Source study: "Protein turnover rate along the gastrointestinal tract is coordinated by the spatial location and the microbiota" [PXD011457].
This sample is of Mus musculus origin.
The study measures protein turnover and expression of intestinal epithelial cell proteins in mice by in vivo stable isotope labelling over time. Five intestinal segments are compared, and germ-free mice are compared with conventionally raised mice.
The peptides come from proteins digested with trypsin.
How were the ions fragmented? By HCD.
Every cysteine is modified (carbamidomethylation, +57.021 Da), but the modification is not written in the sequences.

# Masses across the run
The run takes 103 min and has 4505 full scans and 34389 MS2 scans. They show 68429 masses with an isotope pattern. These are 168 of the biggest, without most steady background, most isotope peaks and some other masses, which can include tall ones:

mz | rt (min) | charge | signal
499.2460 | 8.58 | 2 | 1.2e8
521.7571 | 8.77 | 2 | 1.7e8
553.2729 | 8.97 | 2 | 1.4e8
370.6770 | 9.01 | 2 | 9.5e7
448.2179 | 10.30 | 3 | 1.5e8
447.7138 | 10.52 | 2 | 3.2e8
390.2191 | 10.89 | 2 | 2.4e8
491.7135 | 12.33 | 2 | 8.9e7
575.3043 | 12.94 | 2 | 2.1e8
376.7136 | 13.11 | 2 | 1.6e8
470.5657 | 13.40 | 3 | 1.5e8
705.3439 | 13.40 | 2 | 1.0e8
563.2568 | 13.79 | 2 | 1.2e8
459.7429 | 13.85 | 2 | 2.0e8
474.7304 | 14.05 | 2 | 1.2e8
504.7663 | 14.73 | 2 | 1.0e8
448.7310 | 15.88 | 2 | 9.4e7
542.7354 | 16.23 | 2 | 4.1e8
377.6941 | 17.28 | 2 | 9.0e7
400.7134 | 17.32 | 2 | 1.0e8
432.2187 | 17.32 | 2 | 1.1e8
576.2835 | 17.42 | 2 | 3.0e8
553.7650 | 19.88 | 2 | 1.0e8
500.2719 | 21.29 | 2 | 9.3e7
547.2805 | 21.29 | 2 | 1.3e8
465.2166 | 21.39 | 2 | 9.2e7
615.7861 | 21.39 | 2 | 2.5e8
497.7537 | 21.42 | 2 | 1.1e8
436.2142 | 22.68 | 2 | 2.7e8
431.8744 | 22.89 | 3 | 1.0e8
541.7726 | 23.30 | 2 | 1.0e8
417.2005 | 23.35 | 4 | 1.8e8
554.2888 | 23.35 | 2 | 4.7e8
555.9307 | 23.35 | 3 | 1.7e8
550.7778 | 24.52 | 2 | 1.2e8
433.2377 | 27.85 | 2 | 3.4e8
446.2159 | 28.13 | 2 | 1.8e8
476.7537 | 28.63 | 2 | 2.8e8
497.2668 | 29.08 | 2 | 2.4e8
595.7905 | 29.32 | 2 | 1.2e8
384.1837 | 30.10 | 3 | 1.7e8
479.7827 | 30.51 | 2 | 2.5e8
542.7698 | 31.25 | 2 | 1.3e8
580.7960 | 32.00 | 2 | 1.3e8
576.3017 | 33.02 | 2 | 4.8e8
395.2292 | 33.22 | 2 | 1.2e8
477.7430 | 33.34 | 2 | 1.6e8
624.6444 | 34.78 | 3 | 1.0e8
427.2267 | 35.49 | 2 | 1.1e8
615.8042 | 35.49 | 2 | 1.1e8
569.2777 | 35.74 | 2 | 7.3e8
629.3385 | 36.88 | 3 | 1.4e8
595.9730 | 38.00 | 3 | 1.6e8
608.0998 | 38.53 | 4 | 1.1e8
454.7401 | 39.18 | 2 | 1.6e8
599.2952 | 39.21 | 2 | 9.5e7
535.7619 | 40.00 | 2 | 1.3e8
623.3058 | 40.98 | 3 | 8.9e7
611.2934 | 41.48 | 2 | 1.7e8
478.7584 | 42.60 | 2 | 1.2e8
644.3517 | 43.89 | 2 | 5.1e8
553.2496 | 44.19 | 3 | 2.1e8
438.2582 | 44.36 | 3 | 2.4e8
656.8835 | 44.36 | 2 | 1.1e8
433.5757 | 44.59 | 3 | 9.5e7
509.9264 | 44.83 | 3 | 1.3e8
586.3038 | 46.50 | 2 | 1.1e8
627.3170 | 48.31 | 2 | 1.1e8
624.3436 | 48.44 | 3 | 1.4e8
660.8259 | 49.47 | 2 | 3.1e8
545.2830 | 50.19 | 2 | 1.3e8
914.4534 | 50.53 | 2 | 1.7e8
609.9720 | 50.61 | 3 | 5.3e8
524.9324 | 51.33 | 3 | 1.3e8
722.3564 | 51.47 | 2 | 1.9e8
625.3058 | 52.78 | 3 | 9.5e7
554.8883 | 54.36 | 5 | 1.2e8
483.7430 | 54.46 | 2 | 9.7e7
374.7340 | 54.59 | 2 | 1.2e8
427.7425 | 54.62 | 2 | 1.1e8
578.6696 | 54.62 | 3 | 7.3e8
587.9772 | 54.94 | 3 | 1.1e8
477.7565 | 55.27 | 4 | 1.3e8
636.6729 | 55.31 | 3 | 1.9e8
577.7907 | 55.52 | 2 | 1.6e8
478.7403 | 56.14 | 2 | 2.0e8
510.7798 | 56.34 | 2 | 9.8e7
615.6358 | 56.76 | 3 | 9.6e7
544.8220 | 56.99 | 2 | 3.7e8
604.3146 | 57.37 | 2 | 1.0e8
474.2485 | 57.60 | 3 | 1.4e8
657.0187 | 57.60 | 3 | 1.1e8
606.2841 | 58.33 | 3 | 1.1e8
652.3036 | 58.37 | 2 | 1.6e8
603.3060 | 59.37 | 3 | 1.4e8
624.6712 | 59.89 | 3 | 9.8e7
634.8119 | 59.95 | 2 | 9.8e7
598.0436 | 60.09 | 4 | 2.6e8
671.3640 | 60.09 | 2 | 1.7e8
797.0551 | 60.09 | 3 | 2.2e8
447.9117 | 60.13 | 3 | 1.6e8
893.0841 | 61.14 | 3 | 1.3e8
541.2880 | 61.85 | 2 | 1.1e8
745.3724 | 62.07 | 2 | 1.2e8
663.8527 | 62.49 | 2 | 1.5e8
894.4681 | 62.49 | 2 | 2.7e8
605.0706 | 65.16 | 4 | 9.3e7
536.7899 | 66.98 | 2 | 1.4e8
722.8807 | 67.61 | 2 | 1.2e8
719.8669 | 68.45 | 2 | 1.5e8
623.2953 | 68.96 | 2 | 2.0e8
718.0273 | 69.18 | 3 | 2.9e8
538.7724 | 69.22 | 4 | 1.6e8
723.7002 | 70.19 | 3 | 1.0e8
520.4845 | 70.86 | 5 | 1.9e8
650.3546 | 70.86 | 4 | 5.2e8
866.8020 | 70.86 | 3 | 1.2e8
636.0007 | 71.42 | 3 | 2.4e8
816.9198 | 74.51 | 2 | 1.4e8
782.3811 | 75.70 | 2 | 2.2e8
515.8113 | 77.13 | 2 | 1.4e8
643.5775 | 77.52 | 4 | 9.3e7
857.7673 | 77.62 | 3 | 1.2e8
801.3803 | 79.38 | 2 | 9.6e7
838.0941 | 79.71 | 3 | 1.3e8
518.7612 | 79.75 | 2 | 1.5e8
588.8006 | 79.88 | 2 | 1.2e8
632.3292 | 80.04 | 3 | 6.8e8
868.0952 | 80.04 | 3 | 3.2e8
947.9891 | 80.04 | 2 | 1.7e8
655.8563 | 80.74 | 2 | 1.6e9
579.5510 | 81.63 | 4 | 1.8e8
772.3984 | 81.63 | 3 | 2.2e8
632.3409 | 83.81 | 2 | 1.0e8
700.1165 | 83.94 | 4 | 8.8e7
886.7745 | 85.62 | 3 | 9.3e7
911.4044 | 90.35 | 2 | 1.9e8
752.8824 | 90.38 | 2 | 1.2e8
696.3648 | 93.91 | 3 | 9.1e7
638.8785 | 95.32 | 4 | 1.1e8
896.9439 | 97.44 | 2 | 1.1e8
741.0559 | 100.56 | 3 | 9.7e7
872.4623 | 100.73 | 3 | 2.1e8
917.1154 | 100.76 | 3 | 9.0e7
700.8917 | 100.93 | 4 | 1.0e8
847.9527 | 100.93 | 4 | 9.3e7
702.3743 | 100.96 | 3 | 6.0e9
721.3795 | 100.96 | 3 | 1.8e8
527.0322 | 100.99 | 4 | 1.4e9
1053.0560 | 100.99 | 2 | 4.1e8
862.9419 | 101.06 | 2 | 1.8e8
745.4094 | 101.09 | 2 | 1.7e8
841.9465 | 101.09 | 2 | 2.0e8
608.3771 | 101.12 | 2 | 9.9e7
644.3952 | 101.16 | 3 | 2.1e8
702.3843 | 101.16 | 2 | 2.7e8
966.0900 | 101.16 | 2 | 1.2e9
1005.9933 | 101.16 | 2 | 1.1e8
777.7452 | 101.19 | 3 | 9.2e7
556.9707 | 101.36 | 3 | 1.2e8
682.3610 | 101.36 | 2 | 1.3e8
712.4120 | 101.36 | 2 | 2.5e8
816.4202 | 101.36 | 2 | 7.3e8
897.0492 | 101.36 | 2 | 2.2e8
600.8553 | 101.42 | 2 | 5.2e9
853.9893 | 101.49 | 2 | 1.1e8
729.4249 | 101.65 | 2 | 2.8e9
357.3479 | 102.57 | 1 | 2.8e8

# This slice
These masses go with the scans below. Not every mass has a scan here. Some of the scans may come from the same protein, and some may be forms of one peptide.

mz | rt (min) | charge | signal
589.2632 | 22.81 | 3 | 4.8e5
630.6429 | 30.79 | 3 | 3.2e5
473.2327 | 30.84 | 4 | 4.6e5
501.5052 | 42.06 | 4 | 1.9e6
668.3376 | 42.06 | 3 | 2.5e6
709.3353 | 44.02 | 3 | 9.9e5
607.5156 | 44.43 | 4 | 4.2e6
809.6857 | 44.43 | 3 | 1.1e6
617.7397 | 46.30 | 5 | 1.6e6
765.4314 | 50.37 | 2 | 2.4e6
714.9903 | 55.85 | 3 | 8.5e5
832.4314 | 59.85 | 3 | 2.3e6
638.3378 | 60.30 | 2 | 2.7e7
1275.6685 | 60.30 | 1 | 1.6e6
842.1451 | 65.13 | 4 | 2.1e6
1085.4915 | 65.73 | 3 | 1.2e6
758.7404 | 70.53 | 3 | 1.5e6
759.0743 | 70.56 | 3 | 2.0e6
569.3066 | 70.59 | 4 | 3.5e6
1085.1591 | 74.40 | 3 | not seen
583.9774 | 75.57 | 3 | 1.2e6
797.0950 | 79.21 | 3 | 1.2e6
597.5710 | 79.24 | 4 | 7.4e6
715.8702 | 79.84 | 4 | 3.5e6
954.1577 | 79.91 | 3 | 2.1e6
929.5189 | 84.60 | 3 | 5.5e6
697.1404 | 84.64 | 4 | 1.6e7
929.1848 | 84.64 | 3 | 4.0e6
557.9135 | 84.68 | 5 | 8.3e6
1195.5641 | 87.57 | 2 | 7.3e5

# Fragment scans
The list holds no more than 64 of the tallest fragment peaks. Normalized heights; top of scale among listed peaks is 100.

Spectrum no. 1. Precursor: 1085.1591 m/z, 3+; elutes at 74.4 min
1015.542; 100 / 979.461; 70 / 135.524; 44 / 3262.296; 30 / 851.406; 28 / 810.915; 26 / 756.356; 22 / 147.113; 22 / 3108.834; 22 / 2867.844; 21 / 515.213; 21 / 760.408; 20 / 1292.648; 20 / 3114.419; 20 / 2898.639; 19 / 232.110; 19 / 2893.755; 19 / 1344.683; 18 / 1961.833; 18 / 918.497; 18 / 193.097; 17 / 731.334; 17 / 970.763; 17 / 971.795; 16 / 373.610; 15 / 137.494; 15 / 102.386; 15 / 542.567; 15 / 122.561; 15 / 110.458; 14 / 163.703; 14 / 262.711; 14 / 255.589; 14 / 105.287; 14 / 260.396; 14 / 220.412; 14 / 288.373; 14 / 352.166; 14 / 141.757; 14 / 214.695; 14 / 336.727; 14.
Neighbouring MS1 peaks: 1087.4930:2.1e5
Candidate sequences:
* YLGRMTEQPMM[Oxidation]CAYCVTEPSAGSDVAAIK at M+1 | 50%
* YLGRMTEQPM[Oxidation]MCAYCVTEPSAGSDVAAIK at M+1 | 40%
The site of the modification is ambiguous.
Fragment ions (top candidate):
* 147.113 = y1
* 760.408 = y8
* 851.406 = b7
* 918.497 = y10
* 979.461 = b8
* 1015.542 = y11
* 1344.683 = y14

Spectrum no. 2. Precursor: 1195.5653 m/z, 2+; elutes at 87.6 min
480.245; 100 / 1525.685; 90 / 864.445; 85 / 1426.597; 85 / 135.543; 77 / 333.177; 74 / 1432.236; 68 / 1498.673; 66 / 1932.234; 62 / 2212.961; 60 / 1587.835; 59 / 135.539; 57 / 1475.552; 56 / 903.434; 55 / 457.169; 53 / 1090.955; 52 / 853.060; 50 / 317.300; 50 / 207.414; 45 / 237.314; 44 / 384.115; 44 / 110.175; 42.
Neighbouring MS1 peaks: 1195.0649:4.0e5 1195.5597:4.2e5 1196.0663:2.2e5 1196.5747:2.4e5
Candidate sequences:
* CSIASRIDCFSEVPTSVFGEK at M+1 | 90%
Fragment ions:
* 333.177 = y3
* 480.245 = y4
* 864.445 = y8
* 903.434 = b8
* 1426.597 = b12
* 1525.685 = b13

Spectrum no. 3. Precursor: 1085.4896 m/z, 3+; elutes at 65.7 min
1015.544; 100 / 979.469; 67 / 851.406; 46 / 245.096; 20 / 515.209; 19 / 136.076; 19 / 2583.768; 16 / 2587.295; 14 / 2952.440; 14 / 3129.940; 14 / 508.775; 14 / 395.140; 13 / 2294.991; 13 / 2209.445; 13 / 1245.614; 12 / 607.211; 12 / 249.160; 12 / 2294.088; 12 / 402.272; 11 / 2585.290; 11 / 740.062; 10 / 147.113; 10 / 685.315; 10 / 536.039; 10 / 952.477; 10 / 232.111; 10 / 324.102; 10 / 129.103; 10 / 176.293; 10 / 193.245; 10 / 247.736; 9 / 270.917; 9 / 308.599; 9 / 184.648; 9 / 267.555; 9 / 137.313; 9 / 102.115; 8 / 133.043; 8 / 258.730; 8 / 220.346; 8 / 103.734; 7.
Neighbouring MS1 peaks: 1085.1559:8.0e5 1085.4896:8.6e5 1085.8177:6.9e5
Candidate sequences:
* YLGRMTEQPMM[Oxidation]CAYCVTEPSAGSDVAAIK at M+2 | 30%
* YLGRMTEQPM[Oxidation]MCAYCVTEPSAGSDVAAIK at M+2 | 25%
The site of the modification is ambiguous.
Fragment ions (top candidate):
* 129.103 = y1-H2O
* 133.043 = immonium C(cam)
* 136.076 = immonium Y
* 147.113 = y1
* 249.160 = a2
* 324.102 = internal-YC
* 395.140 = internal-CAY
* 402.272 = y4
* 515.209 = internal-PSAGSD
* 851.406 = b7
* 979.469 = b8
* 1015.544 = y11

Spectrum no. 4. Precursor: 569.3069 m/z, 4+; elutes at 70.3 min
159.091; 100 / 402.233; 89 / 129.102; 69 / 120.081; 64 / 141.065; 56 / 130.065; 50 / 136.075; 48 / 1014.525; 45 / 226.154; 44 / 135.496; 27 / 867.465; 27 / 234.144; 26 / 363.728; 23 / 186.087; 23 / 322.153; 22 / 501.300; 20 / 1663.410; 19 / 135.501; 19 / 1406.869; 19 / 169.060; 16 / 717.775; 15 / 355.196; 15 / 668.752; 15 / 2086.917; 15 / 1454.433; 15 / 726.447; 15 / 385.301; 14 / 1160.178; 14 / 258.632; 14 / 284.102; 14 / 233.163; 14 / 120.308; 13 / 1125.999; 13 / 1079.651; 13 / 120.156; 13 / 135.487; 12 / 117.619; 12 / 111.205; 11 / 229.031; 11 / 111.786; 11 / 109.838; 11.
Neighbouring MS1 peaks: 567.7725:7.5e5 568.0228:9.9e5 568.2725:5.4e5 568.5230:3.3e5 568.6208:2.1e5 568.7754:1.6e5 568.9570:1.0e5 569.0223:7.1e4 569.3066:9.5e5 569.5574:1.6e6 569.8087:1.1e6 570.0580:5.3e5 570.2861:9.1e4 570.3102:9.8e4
Candidate sequences:
* ANWYFLLARSNPDPKVPASK | 90%
Fragment ions:
* 120.081 = immonium F
* 129.102 = y1-H2O
* 136.075 = immonium Y
* 159.091 = immonium W
* 169.060 = b2-NH3
* 186.087 = b2
* 234.144 = y2
* 355.196 = internal-VPAS
* 363.728 = y7^2
* 402.233 = y4
* 501.300 = y5
* 726.447 = y7

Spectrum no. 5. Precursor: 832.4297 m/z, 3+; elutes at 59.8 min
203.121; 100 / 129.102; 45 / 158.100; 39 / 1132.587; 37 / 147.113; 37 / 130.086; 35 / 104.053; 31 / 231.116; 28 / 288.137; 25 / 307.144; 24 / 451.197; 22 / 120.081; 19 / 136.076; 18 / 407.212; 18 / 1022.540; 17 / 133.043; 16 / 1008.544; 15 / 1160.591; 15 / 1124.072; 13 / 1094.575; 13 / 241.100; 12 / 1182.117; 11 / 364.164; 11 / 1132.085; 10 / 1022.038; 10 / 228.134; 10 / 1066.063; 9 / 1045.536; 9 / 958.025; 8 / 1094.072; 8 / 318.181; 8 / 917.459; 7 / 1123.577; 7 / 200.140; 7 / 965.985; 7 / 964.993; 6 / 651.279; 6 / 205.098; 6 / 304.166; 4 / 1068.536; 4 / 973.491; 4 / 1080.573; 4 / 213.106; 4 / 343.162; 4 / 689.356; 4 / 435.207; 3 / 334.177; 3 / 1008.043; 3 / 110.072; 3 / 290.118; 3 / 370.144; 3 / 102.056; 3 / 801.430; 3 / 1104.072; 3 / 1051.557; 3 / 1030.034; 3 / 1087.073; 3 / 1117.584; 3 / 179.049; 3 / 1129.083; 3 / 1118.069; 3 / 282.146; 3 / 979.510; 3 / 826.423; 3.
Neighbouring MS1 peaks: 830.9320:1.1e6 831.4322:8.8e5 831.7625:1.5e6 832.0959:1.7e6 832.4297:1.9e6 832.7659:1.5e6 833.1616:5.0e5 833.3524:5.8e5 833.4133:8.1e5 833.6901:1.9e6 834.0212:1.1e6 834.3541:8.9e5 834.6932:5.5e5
Candidate sequences:
* MVGFIIGRGGEQISRIQAESGCK at M+2 | 85%
* MVGFIIGRGGEQISRIQ[Deamidated]AESGCK at M+1 | 10%
Deamidation and a 13C precursor both add about 1 Da.
Fragment ions (top candidate):
* 102.056 = immonium E
* 104.053 = immonium M
* 120.081 = immonium F
* 129.102 = y1-H2O
* 130.086 = y1-NH3
* 133.043 = immonium C(cam)
* 147.113 = y1
* 203.121 = a2
* 205.098 = internal-GF
* 213.106 = b2-H2O
* 231.116 = b2
* 288.137 = b3
* 290.118 = y2-NH3
* 304.166 = internal-VGF
* 307.144 = y2
* 318.181 = internal-GFI
* 364.164 = y3
* 407.212 = a4
* 435.207 = b4
* 451.197 = y4
* 651.279 = y6
* 801.430 = b15^2
* 964.993 = y18-NH3^2
* 973.491 = y18^2
* 1022.038 = b19^2
* 1022.540 = b19^2 M+1
* 1030.034 = y19^2
* 1094.072 = b21^2
* 1094.575 = y20-H2O^2
* 1117.584 = b11
* 1123.577 = y21-NH3^2
* 1124.072 = y21-NH3^2 M+1
* 1132.085 = y21^2
* 1132.587 = y21^2 M+1

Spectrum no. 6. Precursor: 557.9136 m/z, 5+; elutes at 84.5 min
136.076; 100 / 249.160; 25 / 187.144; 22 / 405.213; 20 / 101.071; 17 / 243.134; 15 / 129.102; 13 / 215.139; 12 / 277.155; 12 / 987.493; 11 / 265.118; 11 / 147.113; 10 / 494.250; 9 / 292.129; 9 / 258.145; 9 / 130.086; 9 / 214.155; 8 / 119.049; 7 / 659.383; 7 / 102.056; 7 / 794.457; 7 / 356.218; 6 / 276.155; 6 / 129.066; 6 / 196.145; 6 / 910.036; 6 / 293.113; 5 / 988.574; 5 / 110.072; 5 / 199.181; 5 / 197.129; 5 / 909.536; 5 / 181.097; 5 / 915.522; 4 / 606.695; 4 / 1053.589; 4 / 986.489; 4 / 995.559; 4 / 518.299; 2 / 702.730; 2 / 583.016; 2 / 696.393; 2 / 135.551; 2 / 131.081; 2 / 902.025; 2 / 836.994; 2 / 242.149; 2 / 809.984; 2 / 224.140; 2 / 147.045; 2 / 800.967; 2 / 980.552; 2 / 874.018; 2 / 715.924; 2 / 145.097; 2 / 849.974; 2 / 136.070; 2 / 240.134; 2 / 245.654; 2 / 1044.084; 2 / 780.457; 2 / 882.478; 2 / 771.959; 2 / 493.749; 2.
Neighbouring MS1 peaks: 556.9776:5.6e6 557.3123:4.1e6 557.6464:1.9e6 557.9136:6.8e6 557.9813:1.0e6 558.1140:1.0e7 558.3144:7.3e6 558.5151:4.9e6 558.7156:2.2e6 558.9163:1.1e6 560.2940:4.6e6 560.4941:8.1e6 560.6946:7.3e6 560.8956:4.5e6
Candidate sequences:
* IYQIYEGTAQIQRLIIAREHIEK | 99%
Fragment ions:
* 101.071 = immonium Q
* 102.056 = immonium E
* 110.072 = immonium H
* 129.102 = y1-H2O
* 130.086 = y1-NH3
* 136.076 = immonium Y
* 147.113 = y1
* 214.155 = internal-QI-CO
* 215.139 = internal-IE-CO
* 242.149 = internal-QI
* 243.134 = internal-IE
* 249.160 = a2
* 258.145 = y2-H2O
* 265.118 = internal-YE-CO
* 276.155 = y2
* 277.155 = b2
* 292.129 = internal-YQ
* 293.113 = internal-YE
* 405.213 = b3
* 494.250 = internal-AREH
* 518.299 = b4
* 583.016 = y14^3
* 606.695 = y15^3
* 659.383 = y17^3
* 809.984 = y13^2
* 874.018 = y14^2
* 882.478 = y7
* 909.536 = y15^2
* 910.036 = y15^2 M+1
* 988.574 = y17^2
* 995.559 = y8
* 1044.084 = y18-H2O^2

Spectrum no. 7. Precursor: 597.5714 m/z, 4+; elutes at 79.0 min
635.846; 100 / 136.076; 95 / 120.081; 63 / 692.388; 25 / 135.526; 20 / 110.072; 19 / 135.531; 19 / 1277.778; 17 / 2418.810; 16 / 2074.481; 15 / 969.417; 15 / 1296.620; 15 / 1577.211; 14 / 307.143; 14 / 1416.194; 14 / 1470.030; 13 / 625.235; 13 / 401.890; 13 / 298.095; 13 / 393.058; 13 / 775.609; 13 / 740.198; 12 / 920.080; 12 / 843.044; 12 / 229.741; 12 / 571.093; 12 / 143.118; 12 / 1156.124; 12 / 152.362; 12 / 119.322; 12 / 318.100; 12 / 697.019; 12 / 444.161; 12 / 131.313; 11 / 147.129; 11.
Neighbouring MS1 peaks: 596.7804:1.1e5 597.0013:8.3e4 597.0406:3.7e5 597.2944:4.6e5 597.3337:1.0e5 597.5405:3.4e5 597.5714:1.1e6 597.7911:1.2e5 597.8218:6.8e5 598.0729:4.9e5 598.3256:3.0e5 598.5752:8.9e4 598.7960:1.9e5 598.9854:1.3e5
Candidate sequences:
* SRNNILRTSLDLYANVIHCK | 60%
Fragment ions:
* 110.072 = immonium H
* 136.076 = immonium Y
* 307.143 = y2
* 635.846 = b11^2
* 692.388 = b12^2

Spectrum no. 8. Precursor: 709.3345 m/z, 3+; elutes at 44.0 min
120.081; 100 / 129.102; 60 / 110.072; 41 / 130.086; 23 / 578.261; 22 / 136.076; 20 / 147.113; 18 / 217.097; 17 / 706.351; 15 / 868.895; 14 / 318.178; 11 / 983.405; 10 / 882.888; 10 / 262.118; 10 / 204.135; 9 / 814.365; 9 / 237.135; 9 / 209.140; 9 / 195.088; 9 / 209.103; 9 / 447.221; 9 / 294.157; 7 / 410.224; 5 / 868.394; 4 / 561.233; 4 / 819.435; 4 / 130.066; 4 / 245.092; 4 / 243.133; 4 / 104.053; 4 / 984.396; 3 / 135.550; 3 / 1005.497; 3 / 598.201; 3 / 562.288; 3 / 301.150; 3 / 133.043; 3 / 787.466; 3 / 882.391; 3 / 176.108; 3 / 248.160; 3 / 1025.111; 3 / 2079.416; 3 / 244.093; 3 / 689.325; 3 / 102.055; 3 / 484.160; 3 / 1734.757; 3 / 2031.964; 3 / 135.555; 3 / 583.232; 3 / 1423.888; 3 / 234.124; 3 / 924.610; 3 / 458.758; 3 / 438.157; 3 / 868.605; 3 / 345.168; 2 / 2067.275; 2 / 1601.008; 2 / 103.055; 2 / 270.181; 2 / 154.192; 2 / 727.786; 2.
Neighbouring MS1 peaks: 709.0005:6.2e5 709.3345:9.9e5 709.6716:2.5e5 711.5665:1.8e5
Candidate sequences:
* FNECGHVLYADIKMENGK at M+1 | 99%
Fragment ions:
* 102.055 = immonium E
* 104.053 = immonium M
* 110.072 = immonium H
* 120.081 = immonium F
* 129.102 = y1-H2O
* 130.086 = y1-NH3
* 133.043 = immonium C(cam)
* 136.076 = immonium Y
* 147.113 = y1
* 195.088 = internal-GH
* 204.135 = y2
* 209.140 = internal-HV-CO
* 234.124 = a2
* 237.135 = internal-HV
* 244.093 = internal-NE
* 245.092 = b2-NH3
* 262.118 = b2
* 294.157 = internal-GHV
* 301.150 = y3-NH3
* 318.178 = y3
* 345.168 = y6-NH3^2
* 410.224 = y7^2
* 447.221 = y4
* 484.160 = internal-ECGH
* 561.233 = y5-NH3
* 578.261 = y5
* 689.325 = y6-NH3
* 706.351 = y6
* 819.435 = y7
* 1005.497 = y9

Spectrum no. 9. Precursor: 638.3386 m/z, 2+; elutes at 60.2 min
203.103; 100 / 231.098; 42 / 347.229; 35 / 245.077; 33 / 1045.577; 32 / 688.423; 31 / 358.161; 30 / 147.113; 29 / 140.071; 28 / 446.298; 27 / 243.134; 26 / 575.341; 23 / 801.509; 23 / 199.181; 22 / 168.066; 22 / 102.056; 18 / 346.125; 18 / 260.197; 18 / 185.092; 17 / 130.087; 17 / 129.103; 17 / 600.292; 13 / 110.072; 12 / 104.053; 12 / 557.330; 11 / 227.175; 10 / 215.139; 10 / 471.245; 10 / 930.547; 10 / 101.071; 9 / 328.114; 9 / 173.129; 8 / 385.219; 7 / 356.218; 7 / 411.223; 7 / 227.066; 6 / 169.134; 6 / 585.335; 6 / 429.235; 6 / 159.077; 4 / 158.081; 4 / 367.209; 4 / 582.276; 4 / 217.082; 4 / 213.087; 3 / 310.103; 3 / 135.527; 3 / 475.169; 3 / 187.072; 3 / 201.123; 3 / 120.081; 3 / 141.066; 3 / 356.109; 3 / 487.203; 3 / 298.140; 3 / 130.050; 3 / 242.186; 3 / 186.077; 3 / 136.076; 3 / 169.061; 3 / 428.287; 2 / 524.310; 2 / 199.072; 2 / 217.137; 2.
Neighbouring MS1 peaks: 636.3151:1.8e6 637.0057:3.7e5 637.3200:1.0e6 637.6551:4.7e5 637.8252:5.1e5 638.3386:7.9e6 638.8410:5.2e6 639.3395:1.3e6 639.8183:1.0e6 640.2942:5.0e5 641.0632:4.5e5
Candidate sequences:
* TEDELLEVSLK | 99%
Fragment ions:
* 102.056 = immonium E
* 129.103 = y1-H2O
* 130.087 = y1-NH3
* 147.113 = y1
* 173.129 = internal-SL-CO
* 199.181 = internal-LL-CO
* 201.123 = internal-SL
* 203.103 = a2
* 213.087 = b2-H2O
* 215.139 = internal-EL-CO
* 217.082 = internal-ED-CO
* 227.066 = internal-ED-H2O
* 227.175 = internal-LL
* 231.098 = b2
* 242.186 = y2-H2O
* 243.134 = internal-EL
* 245.077 = internal-ED
* 260.197 = y2
* 328.114 = b3-H2O
* 346.125 = b3
* 347.229 = y3
* 356.218 = internal-ELL
* 358.161 = internal-DEL
* 428.287 = y4-H2O
* 429.235 = internal-LEVS
* 446.298 = y4
* 471.245 = internal-DELL
* 475.169 = b4
* 487.203 = internal-EDEL
* 557.330 = y5-H2O
* 575.341 = y5
* 688.423 = y6
* 801.509 = y7
* 930.547 = y8
* 1045.577 = y9

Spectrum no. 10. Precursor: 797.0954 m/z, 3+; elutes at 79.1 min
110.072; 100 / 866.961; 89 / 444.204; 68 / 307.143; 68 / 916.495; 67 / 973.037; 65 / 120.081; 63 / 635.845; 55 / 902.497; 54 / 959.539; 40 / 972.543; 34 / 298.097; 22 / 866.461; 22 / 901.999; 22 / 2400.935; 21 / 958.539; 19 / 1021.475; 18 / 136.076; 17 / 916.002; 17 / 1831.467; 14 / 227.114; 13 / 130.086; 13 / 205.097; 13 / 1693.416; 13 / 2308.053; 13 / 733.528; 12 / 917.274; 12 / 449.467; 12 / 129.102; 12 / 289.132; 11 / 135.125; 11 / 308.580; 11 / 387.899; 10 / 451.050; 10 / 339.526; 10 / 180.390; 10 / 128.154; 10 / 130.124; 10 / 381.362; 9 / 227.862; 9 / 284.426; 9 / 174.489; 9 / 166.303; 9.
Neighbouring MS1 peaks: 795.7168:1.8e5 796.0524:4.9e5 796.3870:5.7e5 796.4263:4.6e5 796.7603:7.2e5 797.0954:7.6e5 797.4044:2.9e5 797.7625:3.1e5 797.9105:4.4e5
Candidate sequences:
* SRNNILRTSLDLYANVIHCK at M+2 | 90%
Fragment ions:
* 110.072 = immonium H
* 129.102 = y1-H2O
* 130.086 = y1-NH3
* 136.076 = immonium Y
* 227.114 = b2-NH3
* 289.132 = y2-H2O
* 307.143 = y2
* 444.204 = y3
* 635.845 = b11^2
* 866.461 = b15^2
* 866.961 = b15^2 M+1
* 901.999 = y15^2
* 902.497 = y15^2 M+1
* 916.002 = b16^2
* 958.539 = y16^2
* 972.543 = b17^2
* 973.037 = b17^2 M+1

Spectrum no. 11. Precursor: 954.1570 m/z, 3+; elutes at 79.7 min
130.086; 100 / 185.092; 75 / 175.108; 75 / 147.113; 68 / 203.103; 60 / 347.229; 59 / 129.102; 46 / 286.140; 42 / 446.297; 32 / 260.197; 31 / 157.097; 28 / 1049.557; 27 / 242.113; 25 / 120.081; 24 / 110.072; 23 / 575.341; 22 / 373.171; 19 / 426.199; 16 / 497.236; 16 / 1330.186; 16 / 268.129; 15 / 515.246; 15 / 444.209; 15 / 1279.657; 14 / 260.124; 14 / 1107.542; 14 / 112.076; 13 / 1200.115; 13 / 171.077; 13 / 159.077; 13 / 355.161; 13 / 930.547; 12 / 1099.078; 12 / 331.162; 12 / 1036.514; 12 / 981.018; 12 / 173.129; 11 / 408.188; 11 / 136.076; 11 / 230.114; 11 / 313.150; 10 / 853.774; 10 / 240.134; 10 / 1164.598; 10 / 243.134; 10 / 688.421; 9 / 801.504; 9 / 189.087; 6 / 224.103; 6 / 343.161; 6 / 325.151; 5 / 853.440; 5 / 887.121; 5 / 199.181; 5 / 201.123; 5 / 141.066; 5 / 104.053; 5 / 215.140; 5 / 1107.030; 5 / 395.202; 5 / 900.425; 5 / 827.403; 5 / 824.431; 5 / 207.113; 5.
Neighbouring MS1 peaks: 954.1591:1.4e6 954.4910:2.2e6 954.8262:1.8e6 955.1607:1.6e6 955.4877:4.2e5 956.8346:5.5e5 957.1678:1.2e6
Relative to scan 9, the neutral mass is about 1584.79 Da heavier. The peaks in common include that scan's y1, y2, y3, y4, y5, y6, y7 and y8.
Candidate sequences:
* TTTSAAMVHCLRQKTEDELLEVSLK | 99%
Fragment ions:
* 104.053 = immonium M
* 110.072 = immonium H
* 129.102 = y1-H2O
* 130.086 = y1-NH3
* 141.066 = internal-SA-H2O
* 147.113 = y1
* 159.077 = internal-SA
* 171.077 = internal-TS-H2O
* 173.129 = internal-SL-CO
* 175.108 = a2
* 185.092 = b2-H2O
* 189.087 = internal-TS
* 201.123 = internal-SL
* 203.103 = b2
* 215.140 = y4-NH3^2
* 230.114 = internal-SAA
* 242.113 = internal-TSA-H2O
* 243.134 = internal-EL
* 260.124 = internal-TSA
* 260.197 = y2
* 286.140 = b3-H2O
* 331.162 = internal-TSAA
* 347.229 = y3
* 373.171 = b4-H2O
* 444.209 = b5-H2O
* 446.297 = y4
* 515.246 = b6-H2O
* 575.341 = y5
* 688.421 = y6
* 801.504 = y7
* 900.425 = b9
* 930.547 = y8
* 981.018 = y16^2
* 1049.557 = y17^2
* 1099.078 = y18^2
* 1164.598 = y19^2
* 1200.115 = y20^2

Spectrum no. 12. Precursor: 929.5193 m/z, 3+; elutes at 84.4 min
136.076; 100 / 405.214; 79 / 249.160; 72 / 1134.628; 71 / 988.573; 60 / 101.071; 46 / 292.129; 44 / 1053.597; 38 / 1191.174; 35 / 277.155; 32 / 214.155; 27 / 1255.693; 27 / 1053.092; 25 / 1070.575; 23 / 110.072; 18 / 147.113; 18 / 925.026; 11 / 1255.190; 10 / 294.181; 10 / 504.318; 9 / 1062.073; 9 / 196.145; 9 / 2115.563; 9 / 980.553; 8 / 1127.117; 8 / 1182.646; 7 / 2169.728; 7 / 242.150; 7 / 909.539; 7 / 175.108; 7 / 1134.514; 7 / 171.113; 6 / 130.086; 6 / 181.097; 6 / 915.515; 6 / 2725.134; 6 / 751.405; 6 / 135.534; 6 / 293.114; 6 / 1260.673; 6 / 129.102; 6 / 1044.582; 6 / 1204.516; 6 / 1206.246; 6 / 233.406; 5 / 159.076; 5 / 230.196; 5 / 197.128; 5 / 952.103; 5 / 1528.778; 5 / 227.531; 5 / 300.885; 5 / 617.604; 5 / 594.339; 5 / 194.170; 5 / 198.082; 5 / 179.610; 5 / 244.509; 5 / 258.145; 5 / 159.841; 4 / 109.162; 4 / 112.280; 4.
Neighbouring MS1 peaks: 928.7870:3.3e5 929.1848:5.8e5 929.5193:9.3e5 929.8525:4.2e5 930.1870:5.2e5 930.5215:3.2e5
Candidate sequences:
* IYQIYEGTAQIQRLIIAREHIEK at M+1 | 90%
Fragment ions:
* 101.071 = immonium Q
* 110.072 = immonium H
* 129.102 = y1-H2O
* 130.086 = y1-NH3
* 136.076 = immonium Y
* 147.113 = y1
* 159.076 = internal-GT
* 214.155 = internal-QI-CO
* 242.150 = internal-QI
* 249.160 = a2
* 258.145 = y2-H2O
* 277.155 = b2
* 292.129 = internal-YQ
* 293.114 = internal-YE
* 405.214 = b3
* 909.539 = y15^2
* 988.573 = y17^2
* 1044.582 = y18-NH3^2
* 1053.092 = y18^2
* 1053.597 = y18^2 M+1
* 1134.628 = y19^2
* 1182.646 = y20-NH3^2
* 1191.174 = y20^2
* 1255.190 = y21^2
* 1255.693 = b21^2

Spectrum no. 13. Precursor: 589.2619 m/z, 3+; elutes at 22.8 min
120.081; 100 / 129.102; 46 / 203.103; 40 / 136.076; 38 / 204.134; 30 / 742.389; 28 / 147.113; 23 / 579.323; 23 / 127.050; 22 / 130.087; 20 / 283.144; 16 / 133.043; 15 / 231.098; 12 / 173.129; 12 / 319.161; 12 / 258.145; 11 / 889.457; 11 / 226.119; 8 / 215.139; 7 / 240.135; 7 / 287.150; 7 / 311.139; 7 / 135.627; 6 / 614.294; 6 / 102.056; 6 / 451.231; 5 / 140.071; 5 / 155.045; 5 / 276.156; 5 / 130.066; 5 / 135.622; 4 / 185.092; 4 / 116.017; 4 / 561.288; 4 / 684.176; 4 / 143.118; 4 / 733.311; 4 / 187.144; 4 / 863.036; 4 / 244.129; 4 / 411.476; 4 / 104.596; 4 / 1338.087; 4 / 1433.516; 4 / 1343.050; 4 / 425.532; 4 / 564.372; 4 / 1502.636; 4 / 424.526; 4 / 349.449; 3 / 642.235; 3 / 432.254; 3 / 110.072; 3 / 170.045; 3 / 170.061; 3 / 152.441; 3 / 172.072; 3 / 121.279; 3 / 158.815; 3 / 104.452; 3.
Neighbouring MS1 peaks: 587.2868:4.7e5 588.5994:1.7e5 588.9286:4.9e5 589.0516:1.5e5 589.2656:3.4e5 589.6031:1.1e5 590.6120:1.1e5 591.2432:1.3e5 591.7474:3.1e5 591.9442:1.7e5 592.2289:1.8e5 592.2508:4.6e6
Candidate sequences:
* GNDKEDGCFYFREK at M+1 | 99%
Fragment ions:
* 102.056 = immonium E
* 120.081 = immonium F
* 129.102 = y1-H2O
* 130.087 = y1-NH3
* 133.043 = immonium C(cam)
* 136.076 = immonium Y
* 147.113 = y1
* 155.045 = b2-NH3
* 172.072 = b2
* 244.129 = internal-DK
* 258.145 = y2-H2O
* 276.156 = y2
* 283.144 = internal-FY-CO
* 311.139 = internal-FY
* 432.254 = y3
* 579.323 = y4
* 642.235 = b6-NH3
* 742.389 = y5
* 889.457 = y6

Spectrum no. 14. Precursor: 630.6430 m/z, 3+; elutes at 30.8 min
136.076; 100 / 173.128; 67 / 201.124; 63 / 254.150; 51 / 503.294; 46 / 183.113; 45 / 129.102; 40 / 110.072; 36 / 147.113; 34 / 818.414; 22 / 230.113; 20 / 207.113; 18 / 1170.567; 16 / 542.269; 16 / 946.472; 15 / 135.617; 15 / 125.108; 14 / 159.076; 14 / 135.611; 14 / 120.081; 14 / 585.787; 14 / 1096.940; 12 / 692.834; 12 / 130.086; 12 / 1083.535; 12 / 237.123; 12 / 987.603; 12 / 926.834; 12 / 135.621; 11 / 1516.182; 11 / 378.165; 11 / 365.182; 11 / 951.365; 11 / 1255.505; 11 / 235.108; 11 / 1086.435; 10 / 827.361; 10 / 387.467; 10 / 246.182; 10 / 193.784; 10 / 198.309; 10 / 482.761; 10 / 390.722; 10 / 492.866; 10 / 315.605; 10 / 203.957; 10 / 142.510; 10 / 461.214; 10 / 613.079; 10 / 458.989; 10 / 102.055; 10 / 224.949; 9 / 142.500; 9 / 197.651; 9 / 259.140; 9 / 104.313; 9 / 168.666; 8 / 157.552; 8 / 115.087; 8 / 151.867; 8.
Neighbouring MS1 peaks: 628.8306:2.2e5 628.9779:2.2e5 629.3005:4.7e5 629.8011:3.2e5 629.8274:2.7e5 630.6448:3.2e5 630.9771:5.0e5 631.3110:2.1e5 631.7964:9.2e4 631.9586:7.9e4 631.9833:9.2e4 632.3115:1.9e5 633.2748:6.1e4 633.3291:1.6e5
Candidate sequences:
* LSAAYVDSHQWEAREK | 99%
Fragment ions:
* 102.055 = immonium E
* 110.072 = immonium H
* 129.102 = y1-H2O
* 130.086 = y1-NH3
* 136.076 = immonium Y
* 147.113 = y1
* 159.076 = internal-SA
* 173.128 = a2
* 183.113 = b2-H2O
* 201.124 = b2
* 207.113 = internal-AY-CO
* 230.113 = internal-SAA
* 235.108 = internal-AY
* 254.150 = b3-H2O
* 378.165 = internal-YVD
* 503.294 = y4
* 542.269 = y8^2
* 585.787 = y9^2
* 692.834 = y11^2
* 818.414 = y6
* 946.472 = y7
* 1083.535 = y8
* 1170.567 = y9

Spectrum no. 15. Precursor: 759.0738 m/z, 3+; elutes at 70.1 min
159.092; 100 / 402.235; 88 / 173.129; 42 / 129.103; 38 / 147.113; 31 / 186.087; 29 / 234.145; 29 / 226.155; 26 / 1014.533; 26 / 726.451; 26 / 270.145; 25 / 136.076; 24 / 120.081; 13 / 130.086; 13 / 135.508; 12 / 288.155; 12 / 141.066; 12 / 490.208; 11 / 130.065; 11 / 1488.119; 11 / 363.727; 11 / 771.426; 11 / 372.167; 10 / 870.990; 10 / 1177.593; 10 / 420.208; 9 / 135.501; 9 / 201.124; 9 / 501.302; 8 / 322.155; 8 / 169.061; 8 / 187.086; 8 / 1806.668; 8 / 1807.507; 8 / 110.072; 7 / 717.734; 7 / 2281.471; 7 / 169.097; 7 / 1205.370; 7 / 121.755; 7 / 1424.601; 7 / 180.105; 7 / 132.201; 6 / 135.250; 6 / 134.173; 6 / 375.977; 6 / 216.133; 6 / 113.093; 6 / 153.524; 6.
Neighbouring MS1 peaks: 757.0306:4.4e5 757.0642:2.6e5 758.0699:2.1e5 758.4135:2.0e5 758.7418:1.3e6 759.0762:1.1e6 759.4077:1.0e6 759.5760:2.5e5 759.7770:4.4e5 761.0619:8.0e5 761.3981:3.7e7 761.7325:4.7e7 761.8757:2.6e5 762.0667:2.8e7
Candidate sequences:
* ANWYFLLARSNPDPKVPASK at M+1 | 90%
Fragment ions:
* 120.081 = immonium F
* 129.103 = y1-H2O
* 130.086 = y1-NH3
* 136.076 = immonium Y
* 147.113 = y1
* 159.092 = immonium W
* 169.061 = b2-NH3
* 169.097 = internal-PA
* 186.087 = b2
* 216.133 = y2-H2O
* 226.155 = internal-PK
* 234.145 = y2
* 288.155 = y3-NH3
* 363.727 = y7^2
* 372.167 = b3
* 402.235 = y4
* 501.302 = y5
* 726.451 = y7

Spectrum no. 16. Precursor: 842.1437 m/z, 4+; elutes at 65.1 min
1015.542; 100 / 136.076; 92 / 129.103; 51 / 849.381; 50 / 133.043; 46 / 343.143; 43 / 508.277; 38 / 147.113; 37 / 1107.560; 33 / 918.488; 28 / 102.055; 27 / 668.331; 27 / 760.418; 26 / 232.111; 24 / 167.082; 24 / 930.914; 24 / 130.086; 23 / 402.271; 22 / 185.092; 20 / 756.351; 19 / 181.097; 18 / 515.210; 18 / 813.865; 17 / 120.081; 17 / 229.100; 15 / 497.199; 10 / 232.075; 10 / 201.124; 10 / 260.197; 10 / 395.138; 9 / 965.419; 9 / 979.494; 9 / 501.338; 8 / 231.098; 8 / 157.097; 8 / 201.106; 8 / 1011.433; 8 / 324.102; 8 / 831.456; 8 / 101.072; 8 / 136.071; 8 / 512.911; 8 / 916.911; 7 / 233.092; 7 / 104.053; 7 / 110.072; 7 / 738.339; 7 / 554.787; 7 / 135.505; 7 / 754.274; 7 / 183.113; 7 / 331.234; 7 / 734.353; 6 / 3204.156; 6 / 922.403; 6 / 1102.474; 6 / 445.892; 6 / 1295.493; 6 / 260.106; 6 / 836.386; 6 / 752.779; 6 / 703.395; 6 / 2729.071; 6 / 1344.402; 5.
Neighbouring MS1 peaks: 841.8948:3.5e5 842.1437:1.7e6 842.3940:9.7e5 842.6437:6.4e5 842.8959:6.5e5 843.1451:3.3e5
Candidate sequences:
* KYLGRMTEQPMMCAYCVTEPSAGSDVAAIK at M+1 | 99%
Fragment ions:
* 101.072 = immonium Q
* 102.055 = immonium E
* 104.053 = immonium M
* 129.103 = y1-H2O
* 130.086 = y1-NH3
* 133.043 = immonium C(cam)
* 136.076 = immonium Y
* 147.113 = y1
* 157.097 = internal-PS-CO
* 167.082 = internal-PS-H2O
* 183.113 = internal-VT-H2O
* 185.092 = internal-PS
* 201.106 = internal-PM-CO
* 201.124 = internal-VT
* 229.100 = internal-PM
* 231.098 = internal-TE
* 232.075 = internal-CA
* 232.111 = internal-CV-CO
* 260.106 = internal-CV
* 260.197 = y2
* 324.102 = internal-YC
* 331.234 = y3
* 395.138 = internal-CAY
* 402.271 = y4
* 445.892 = b11^3
* 501.338 = y5
* 508.277 = y11^2
* 515.210 = internal-PSAGSD
* 668.331 = b11^2
* 703.395 = y7
* 754.274 = internal-PMMCAY
* 760.418 = y8
* 813.865 = b13^2
* 831.456 = y9
* 849.381 = b14^2
* 918.488 = y10
* 922.403 = b15-NH3^2
* 930.914 = b15^2
* 979.494 = b8
* 1015.542 = y11
* 1102.474 = b18-NH3^2
* 1107.560 = b9

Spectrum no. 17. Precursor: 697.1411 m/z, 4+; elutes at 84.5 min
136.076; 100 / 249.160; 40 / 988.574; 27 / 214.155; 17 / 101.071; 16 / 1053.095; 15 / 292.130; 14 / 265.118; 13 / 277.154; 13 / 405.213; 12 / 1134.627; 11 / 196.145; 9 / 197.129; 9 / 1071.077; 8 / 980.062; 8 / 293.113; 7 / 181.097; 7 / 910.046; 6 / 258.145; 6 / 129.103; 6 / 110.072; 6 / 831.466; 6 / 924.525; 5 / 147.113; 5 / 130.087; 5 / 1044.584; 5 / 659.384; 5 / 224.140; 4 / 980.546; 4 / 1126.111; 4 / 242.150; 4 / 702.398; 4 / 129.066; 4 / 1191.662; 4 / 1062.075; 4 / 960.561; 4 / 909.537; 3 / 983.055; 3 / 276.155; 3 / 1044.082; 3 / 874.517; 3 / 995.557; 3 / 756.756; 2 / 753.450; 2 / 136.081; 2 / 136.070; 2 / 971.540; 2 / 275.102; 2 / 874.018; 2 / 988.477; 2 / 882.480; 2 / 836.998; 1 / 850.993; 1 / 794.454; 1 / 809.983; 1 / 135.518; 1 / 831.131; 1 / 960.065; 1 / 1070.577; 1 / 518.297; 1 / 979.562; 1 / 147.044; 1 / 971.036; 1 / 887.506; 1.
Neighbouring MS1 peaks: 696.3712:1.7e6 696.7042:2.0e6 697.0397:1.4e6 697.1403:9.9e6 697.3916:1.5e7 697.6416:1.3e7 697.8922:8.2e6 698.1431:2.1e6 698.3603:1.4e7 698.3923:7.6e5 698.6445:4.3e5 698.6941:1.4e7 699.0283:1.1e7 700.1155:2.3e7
Same neutral mass as scan 6, at another charge and at about the same time. Recurring here: scan 6's y2, y7, y8, y13^2, y14^2, y15^2, y17^2 and y17^3.
Candidate sequences:
* IYQIYEGTAQIQRLIIAREHIEK | 99%
Fragment ions:
* 101.071 = immonium Q
* 110.072 = immonium H
* 129.103 = y1-H2O
* 130.087 = y1-NH3
* 136.076 = immonium Y
* 147.113 = y1
* 214.155 = internal-QI-CO
* 242.150 = internal-QI
* 249.160 = a2
* 258.145 = y2-H2O
* 265.118 = internal-YE-CO
* 275.102 = internal-YE-H2O
* 276.155 = y2
* 277.154 = b2
* 292.130 = internal-YQ
* 293.113 = internal-YE
* 405.213 = b3
* 518.297 = b4
* 659.384 = y17^3
* 702.398 = y18^3
* 753.450 = y12^2
* 756.756 = y19^3
* 794.454 = y20^3
* 809.983 = y13^2
* 874.018 = y14^2
* 874.517 = y14^2 M+1
* 882.480 = y7
* 909.537 = y15^2
* 910.046 = y15^2 M+1
* 960.065 = y16^2
* 979.562 = y17-H2O^2
* 980.062 = y17-NH3^2
* 988.574 = y17^2
* 995.557 = y8
* 1044.082 = y18-H2O^2
* 1044.584 = y18-NH3^2
* 1053.095 = y18^2
* 1126.111 = y19-NH3^2
* 1134.627 = y19^2

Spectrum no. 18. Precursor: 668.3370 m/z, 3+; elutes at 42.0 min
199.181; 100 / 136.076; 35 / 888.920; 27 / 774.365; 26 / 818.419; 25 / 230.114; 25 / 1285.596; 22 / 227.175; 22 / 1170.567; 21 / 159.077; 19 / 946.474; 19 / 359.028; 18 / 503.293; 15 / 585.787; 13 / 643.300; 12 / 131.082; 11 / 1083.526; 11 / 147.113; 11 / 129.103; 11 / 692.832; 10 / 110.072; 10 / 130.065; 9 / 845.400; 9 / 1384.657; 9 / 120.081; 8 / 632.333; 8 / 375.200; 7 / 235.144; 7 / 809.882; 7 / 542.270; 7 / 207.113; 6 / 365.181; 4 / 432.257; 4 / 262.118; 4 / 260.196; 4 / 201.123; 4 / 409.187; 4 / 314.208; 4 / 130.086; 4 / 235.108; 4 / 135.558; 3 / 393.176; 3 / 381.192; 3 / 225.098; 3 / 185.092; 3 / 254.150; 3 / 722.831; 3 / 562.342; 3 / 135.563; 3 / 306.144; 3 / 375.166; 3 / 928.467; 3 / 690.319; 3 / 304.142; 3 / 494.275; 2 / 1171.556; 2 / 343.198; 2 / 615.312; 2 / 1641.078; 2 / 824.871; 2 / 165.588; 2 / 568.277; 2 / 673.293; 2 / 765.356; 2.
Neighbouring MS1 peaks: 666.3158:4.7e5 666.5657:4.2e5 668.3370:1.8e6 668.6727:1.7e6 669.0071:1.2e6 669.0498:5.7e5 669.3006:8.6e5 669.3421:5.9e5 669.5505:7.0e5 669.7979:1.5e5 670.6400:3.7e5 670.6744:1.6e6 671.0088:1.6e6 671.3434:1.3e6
Compared with scan 14, the neutral mass is about 113.08 Da heavier. The peaks in common include scan 14's y4, y6, y7, y8, y8^2, y9, y9^2 and y11^2. Shifted by that mass: scan 14's b2 to 314.208 (b3 here).
Candidate sequences:
* LLSAAYVDSHQWEAREK | 99%
Fragment ions:
* 110.072 = immonium H
* 129.103 = y1-H2O
* 130.086 = y1-NH3
* 131.082 = internal-SA-CO
* 136.076 = immonium Y
* 147.113 = y1
* 159.077 = internal-SA
* 199.181 = a2
* 201.123 = internal-LS
* 207.113 = internal-AY-CO
* 225.098 = internal-SH
* 227.175 = b2
* 230.114 = internal-SAA
* 235.108 = internal-AY
* 306.144 = internal-AAY
* 314.208 = b3
* 343.198 = internal-LSAA
* 393.176 = internal-SAAY
* 432.257 = y3
* 503.293 = y4
* 542.270 = y8^2
* 585.787 = y9^2
* 615.312 = y5-NH3
* 632.333 = y5
* 643.300 = y10^2
* 692.832 = y11^2
* 765.356 = y12-H2O^2
* 774.365 = y12^2
* 809.882 = y13^2
* 818.419 = y6
* 845.400 = y14^2
* 888.920 = y15^2
* 928.467 = y7-H2O
* 946.474 = y7
* 1083.526 = y8
* 1170.567 = y9
* 1285.596 = y10
* 1384.657 = y11

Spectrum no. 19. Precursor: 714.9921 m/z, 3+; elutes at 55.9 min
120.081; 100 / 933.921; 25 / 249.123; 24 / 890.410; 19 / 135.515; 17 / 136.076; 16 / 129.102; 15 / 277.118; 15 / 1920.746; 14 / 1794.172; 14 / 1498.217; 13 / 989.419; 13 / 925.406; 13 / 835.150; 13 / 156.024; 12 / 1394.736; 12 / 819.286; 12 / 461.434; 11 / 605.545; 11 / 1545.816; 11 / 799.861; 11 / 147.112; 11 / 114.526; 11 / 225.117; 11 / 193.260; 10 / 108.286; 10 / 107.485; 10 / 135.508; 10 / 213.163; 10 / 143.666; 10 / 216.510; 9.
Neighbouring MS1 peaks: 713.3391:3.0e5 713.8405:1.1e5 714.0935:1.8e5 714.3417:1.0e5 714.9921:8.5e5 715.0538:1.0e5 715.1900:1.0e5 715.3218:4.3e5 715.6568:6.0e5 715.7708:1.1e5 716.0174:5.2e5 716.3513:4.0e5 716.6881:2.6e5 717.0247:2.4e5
Candidate sequences:
* FESPEVAERACRMMNGMK | 60%
Fragment ions:
* 120.081 = immonium F
* 129.102 = y1-H2O
* 147.112 = y1
* 225.117 = y4^2
* 249.123 = a2
* 277.118 = b2
* 890.410 = y15^2
* 925.406 = y16-NH3^2
* 933.921 = y16^2

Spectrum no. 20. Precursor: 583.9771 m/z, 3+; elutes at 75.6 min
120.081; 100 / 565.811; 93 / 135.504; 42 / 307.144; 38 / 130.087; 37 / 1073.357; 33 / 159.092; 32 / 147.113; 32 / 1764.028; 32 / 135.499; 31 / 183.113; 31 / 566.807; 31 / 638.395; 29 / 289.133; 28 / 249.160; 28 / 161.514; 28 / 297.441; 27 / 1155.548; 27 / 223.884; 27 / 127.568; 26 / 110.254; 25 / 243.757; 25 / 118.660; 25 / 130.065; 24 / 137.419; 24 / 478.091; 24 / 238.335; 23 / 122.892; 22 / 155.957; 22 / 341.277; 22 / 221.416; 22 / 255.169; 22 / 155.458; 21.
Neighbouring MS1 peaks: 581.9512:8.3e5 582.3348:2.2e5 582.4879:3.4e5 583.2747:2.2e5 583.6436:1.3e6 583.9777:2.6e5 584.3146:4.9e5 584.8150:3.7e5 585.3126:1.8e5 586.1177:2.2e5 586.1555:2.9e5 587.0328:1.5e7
Candidate sequences: none found

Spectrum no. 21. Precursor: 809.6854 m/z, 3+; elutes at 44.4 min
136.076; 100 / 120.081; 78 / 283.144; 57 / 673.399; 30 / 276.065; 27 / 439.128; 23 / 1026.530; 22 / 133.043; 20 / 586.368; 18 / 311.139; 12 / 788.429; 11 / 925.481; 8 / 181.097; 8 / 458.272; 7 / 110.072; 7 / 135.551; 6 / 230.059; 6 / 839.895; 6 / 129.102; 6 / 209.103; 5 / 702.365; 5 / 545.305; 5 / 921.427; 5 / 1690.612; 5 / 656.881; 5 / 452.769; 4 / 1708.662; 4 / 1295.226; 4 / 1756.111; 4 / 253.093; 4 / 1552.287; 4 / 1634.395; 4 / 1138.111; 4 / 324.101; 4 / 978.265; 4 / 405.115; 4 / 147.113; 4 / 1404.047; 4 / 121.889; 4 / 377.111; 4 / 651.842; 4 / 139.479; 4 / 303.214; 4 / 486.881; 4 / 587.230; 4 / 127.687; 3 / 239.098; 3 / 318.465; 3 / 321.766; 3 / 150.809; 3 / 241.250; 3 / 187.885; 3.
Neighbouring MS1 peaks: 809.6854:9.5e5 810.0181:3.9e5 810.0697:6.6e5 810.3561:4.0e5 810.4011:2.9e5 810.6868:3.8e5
Candidate sequences:
* FYCDYCDTYLTHDSPSVRK | 99%
Fragment ions:
* 110.072 = immonium H
* 120.081 = immonium F
* 129.102 = y1-H2O
* 133.043 = immonium C(cam)
* 136.076 = immonium Y
* 147.113 = y1
* 253.093 = internal-HD
* 276.065 = internal-CD
* 283.144 = a2
* 303.214 = y2
* 311.139 = b2
* 324.101 = internal-YC
* 377.111 = internal-CDT
* 439.128 = internal-YCD
* 586.368 = y5
* 651.842 = y11^2
* 673.399 = y6
* 702.365 = y12^2
* 788.429 = y7
* 839.895 = y14^2
* 921.427 = y15^2
* 925.481 = y8
* 1026.530 = y9

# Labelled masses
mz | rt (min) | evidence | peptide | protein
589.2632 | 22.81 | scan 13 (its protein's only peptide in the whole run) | GNDKEDGCFYFREK at M+1 | Smchd1 (rests on one peptide)
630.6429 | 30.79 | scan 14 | LSAAYVDSHQWEAREK | Mrps27
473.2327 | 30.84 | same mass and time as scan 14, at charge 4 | LSAAYVDSHQWEAREK | Mrps27
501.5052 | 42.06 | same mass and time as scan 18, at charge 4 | LLSAAYVDSHQWEAREK | Mrps27
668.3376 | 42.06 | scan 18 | LLSAAYVDSHQWEAREK | Mrps27
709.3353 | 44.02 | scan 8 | FNECGHVLYADIKMENGK at M+1 | Hnrnpm
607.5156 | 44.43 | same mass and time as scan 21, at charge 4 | FYCDYCDTYLTHDSPSVRK | Snrpc
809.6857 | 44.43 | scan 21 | FYCDYCDTYLTHDSPSVRK | Snrpc
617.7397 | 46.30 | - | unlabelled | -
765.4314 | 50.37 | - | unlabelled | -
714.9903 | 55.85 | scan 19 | FESPEVAERACRMMNGMK (uncertain) | Hnrnpm, if the peptide is right
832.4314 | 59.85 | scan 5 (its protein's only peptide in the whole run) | MVGFIIGRGGEQISRIQAESGCK at M+2 | Fubp3 (rests on one peptide)
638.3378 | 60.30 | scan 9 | TEDELLEVSLK | Ces1
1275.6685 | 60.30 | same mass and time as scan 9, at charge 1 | TEDELLEVSLK | Ces1
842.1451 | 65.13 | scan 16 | KYLGRMTEQPMMCAYCVTEPSAGSDVAAIK at M+1 | Acadm
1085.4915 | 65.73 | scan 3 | YLGRMTEQPMM[Oxidation]CAYCVTEPSAGSDVAAIK at M+2 (only a guess) | Acadm, if the peptide is right
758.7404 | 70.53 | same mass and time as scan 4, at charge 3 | ANWYFLLARSNPDPKVPASK | Acadm
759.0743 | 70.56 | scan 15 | ANWYFLLARSNPDPKVPASK at M+1 | Acadm
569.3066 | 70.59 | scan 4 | ANWYFLLARSNPDPKVPASK | Acadm
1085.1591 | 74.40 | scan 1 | YLGRMTEQPMM[Oxidation]CAYCVTEPSAGSDVAAIK at M+1 (site uncertain) | Acadm
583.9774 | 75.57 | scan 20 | unlabelled | -
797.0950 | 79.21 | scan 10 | SRNNILRTSLDLYANVIHCK at M+2 | Idh3g
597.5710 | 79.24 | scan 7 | SRNNILRTSLDLYANVIHCK (uncertain) | Idh3g, if the peptide is right
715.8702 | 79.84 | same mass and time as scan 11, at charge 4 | TTTSAAMVHCLRQKTEDELLEVSLK | Ces1
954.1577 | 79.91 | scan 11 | TTTSAAMVHCLRQKTEDELLEVSLK | Ces1
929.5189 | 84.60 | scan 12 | IYQIYEGTAQIQRLIIAREHIEK at M+1 | Acadm
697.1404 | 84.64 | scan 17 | IYQIYEGTAQIQRLIIAREHIEK | Acadm
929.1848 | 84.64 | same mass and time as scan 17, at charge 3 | IYQIYEGTAQIQRLIIAREHIEK | Acadm
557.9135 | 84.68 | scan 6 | IYQIYEGTAQIQRLIIAREHIEK | Acadm
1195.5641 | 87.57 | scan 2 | CSIASRIDCFSEVPTSVFGEK at M+1 | Nop56

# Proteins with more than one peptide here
- Scans 1, 4, 6, 12, 15, 16 and 17: 4 peptides of Medium-chain specific acyl-CoA dehydrogenase, mitochondrial (Acadm, P45952). These scans cover residues 144-173, 198-217 and 396-418 of its 421 residues. Scan 3 may belong here too.
- Scans 9 and 11: 2 peptides of Liver carboxylesterase 1 (Ces1, Q8VCC2). These scans cover residues 275-299 of its 565 residues.
- Scans 14 and 18: 2 peptides of Small ribosomal subunit protein mS27 (Mrps27, Q8BK72). These scans cover residues 29-45 of its 415 residues.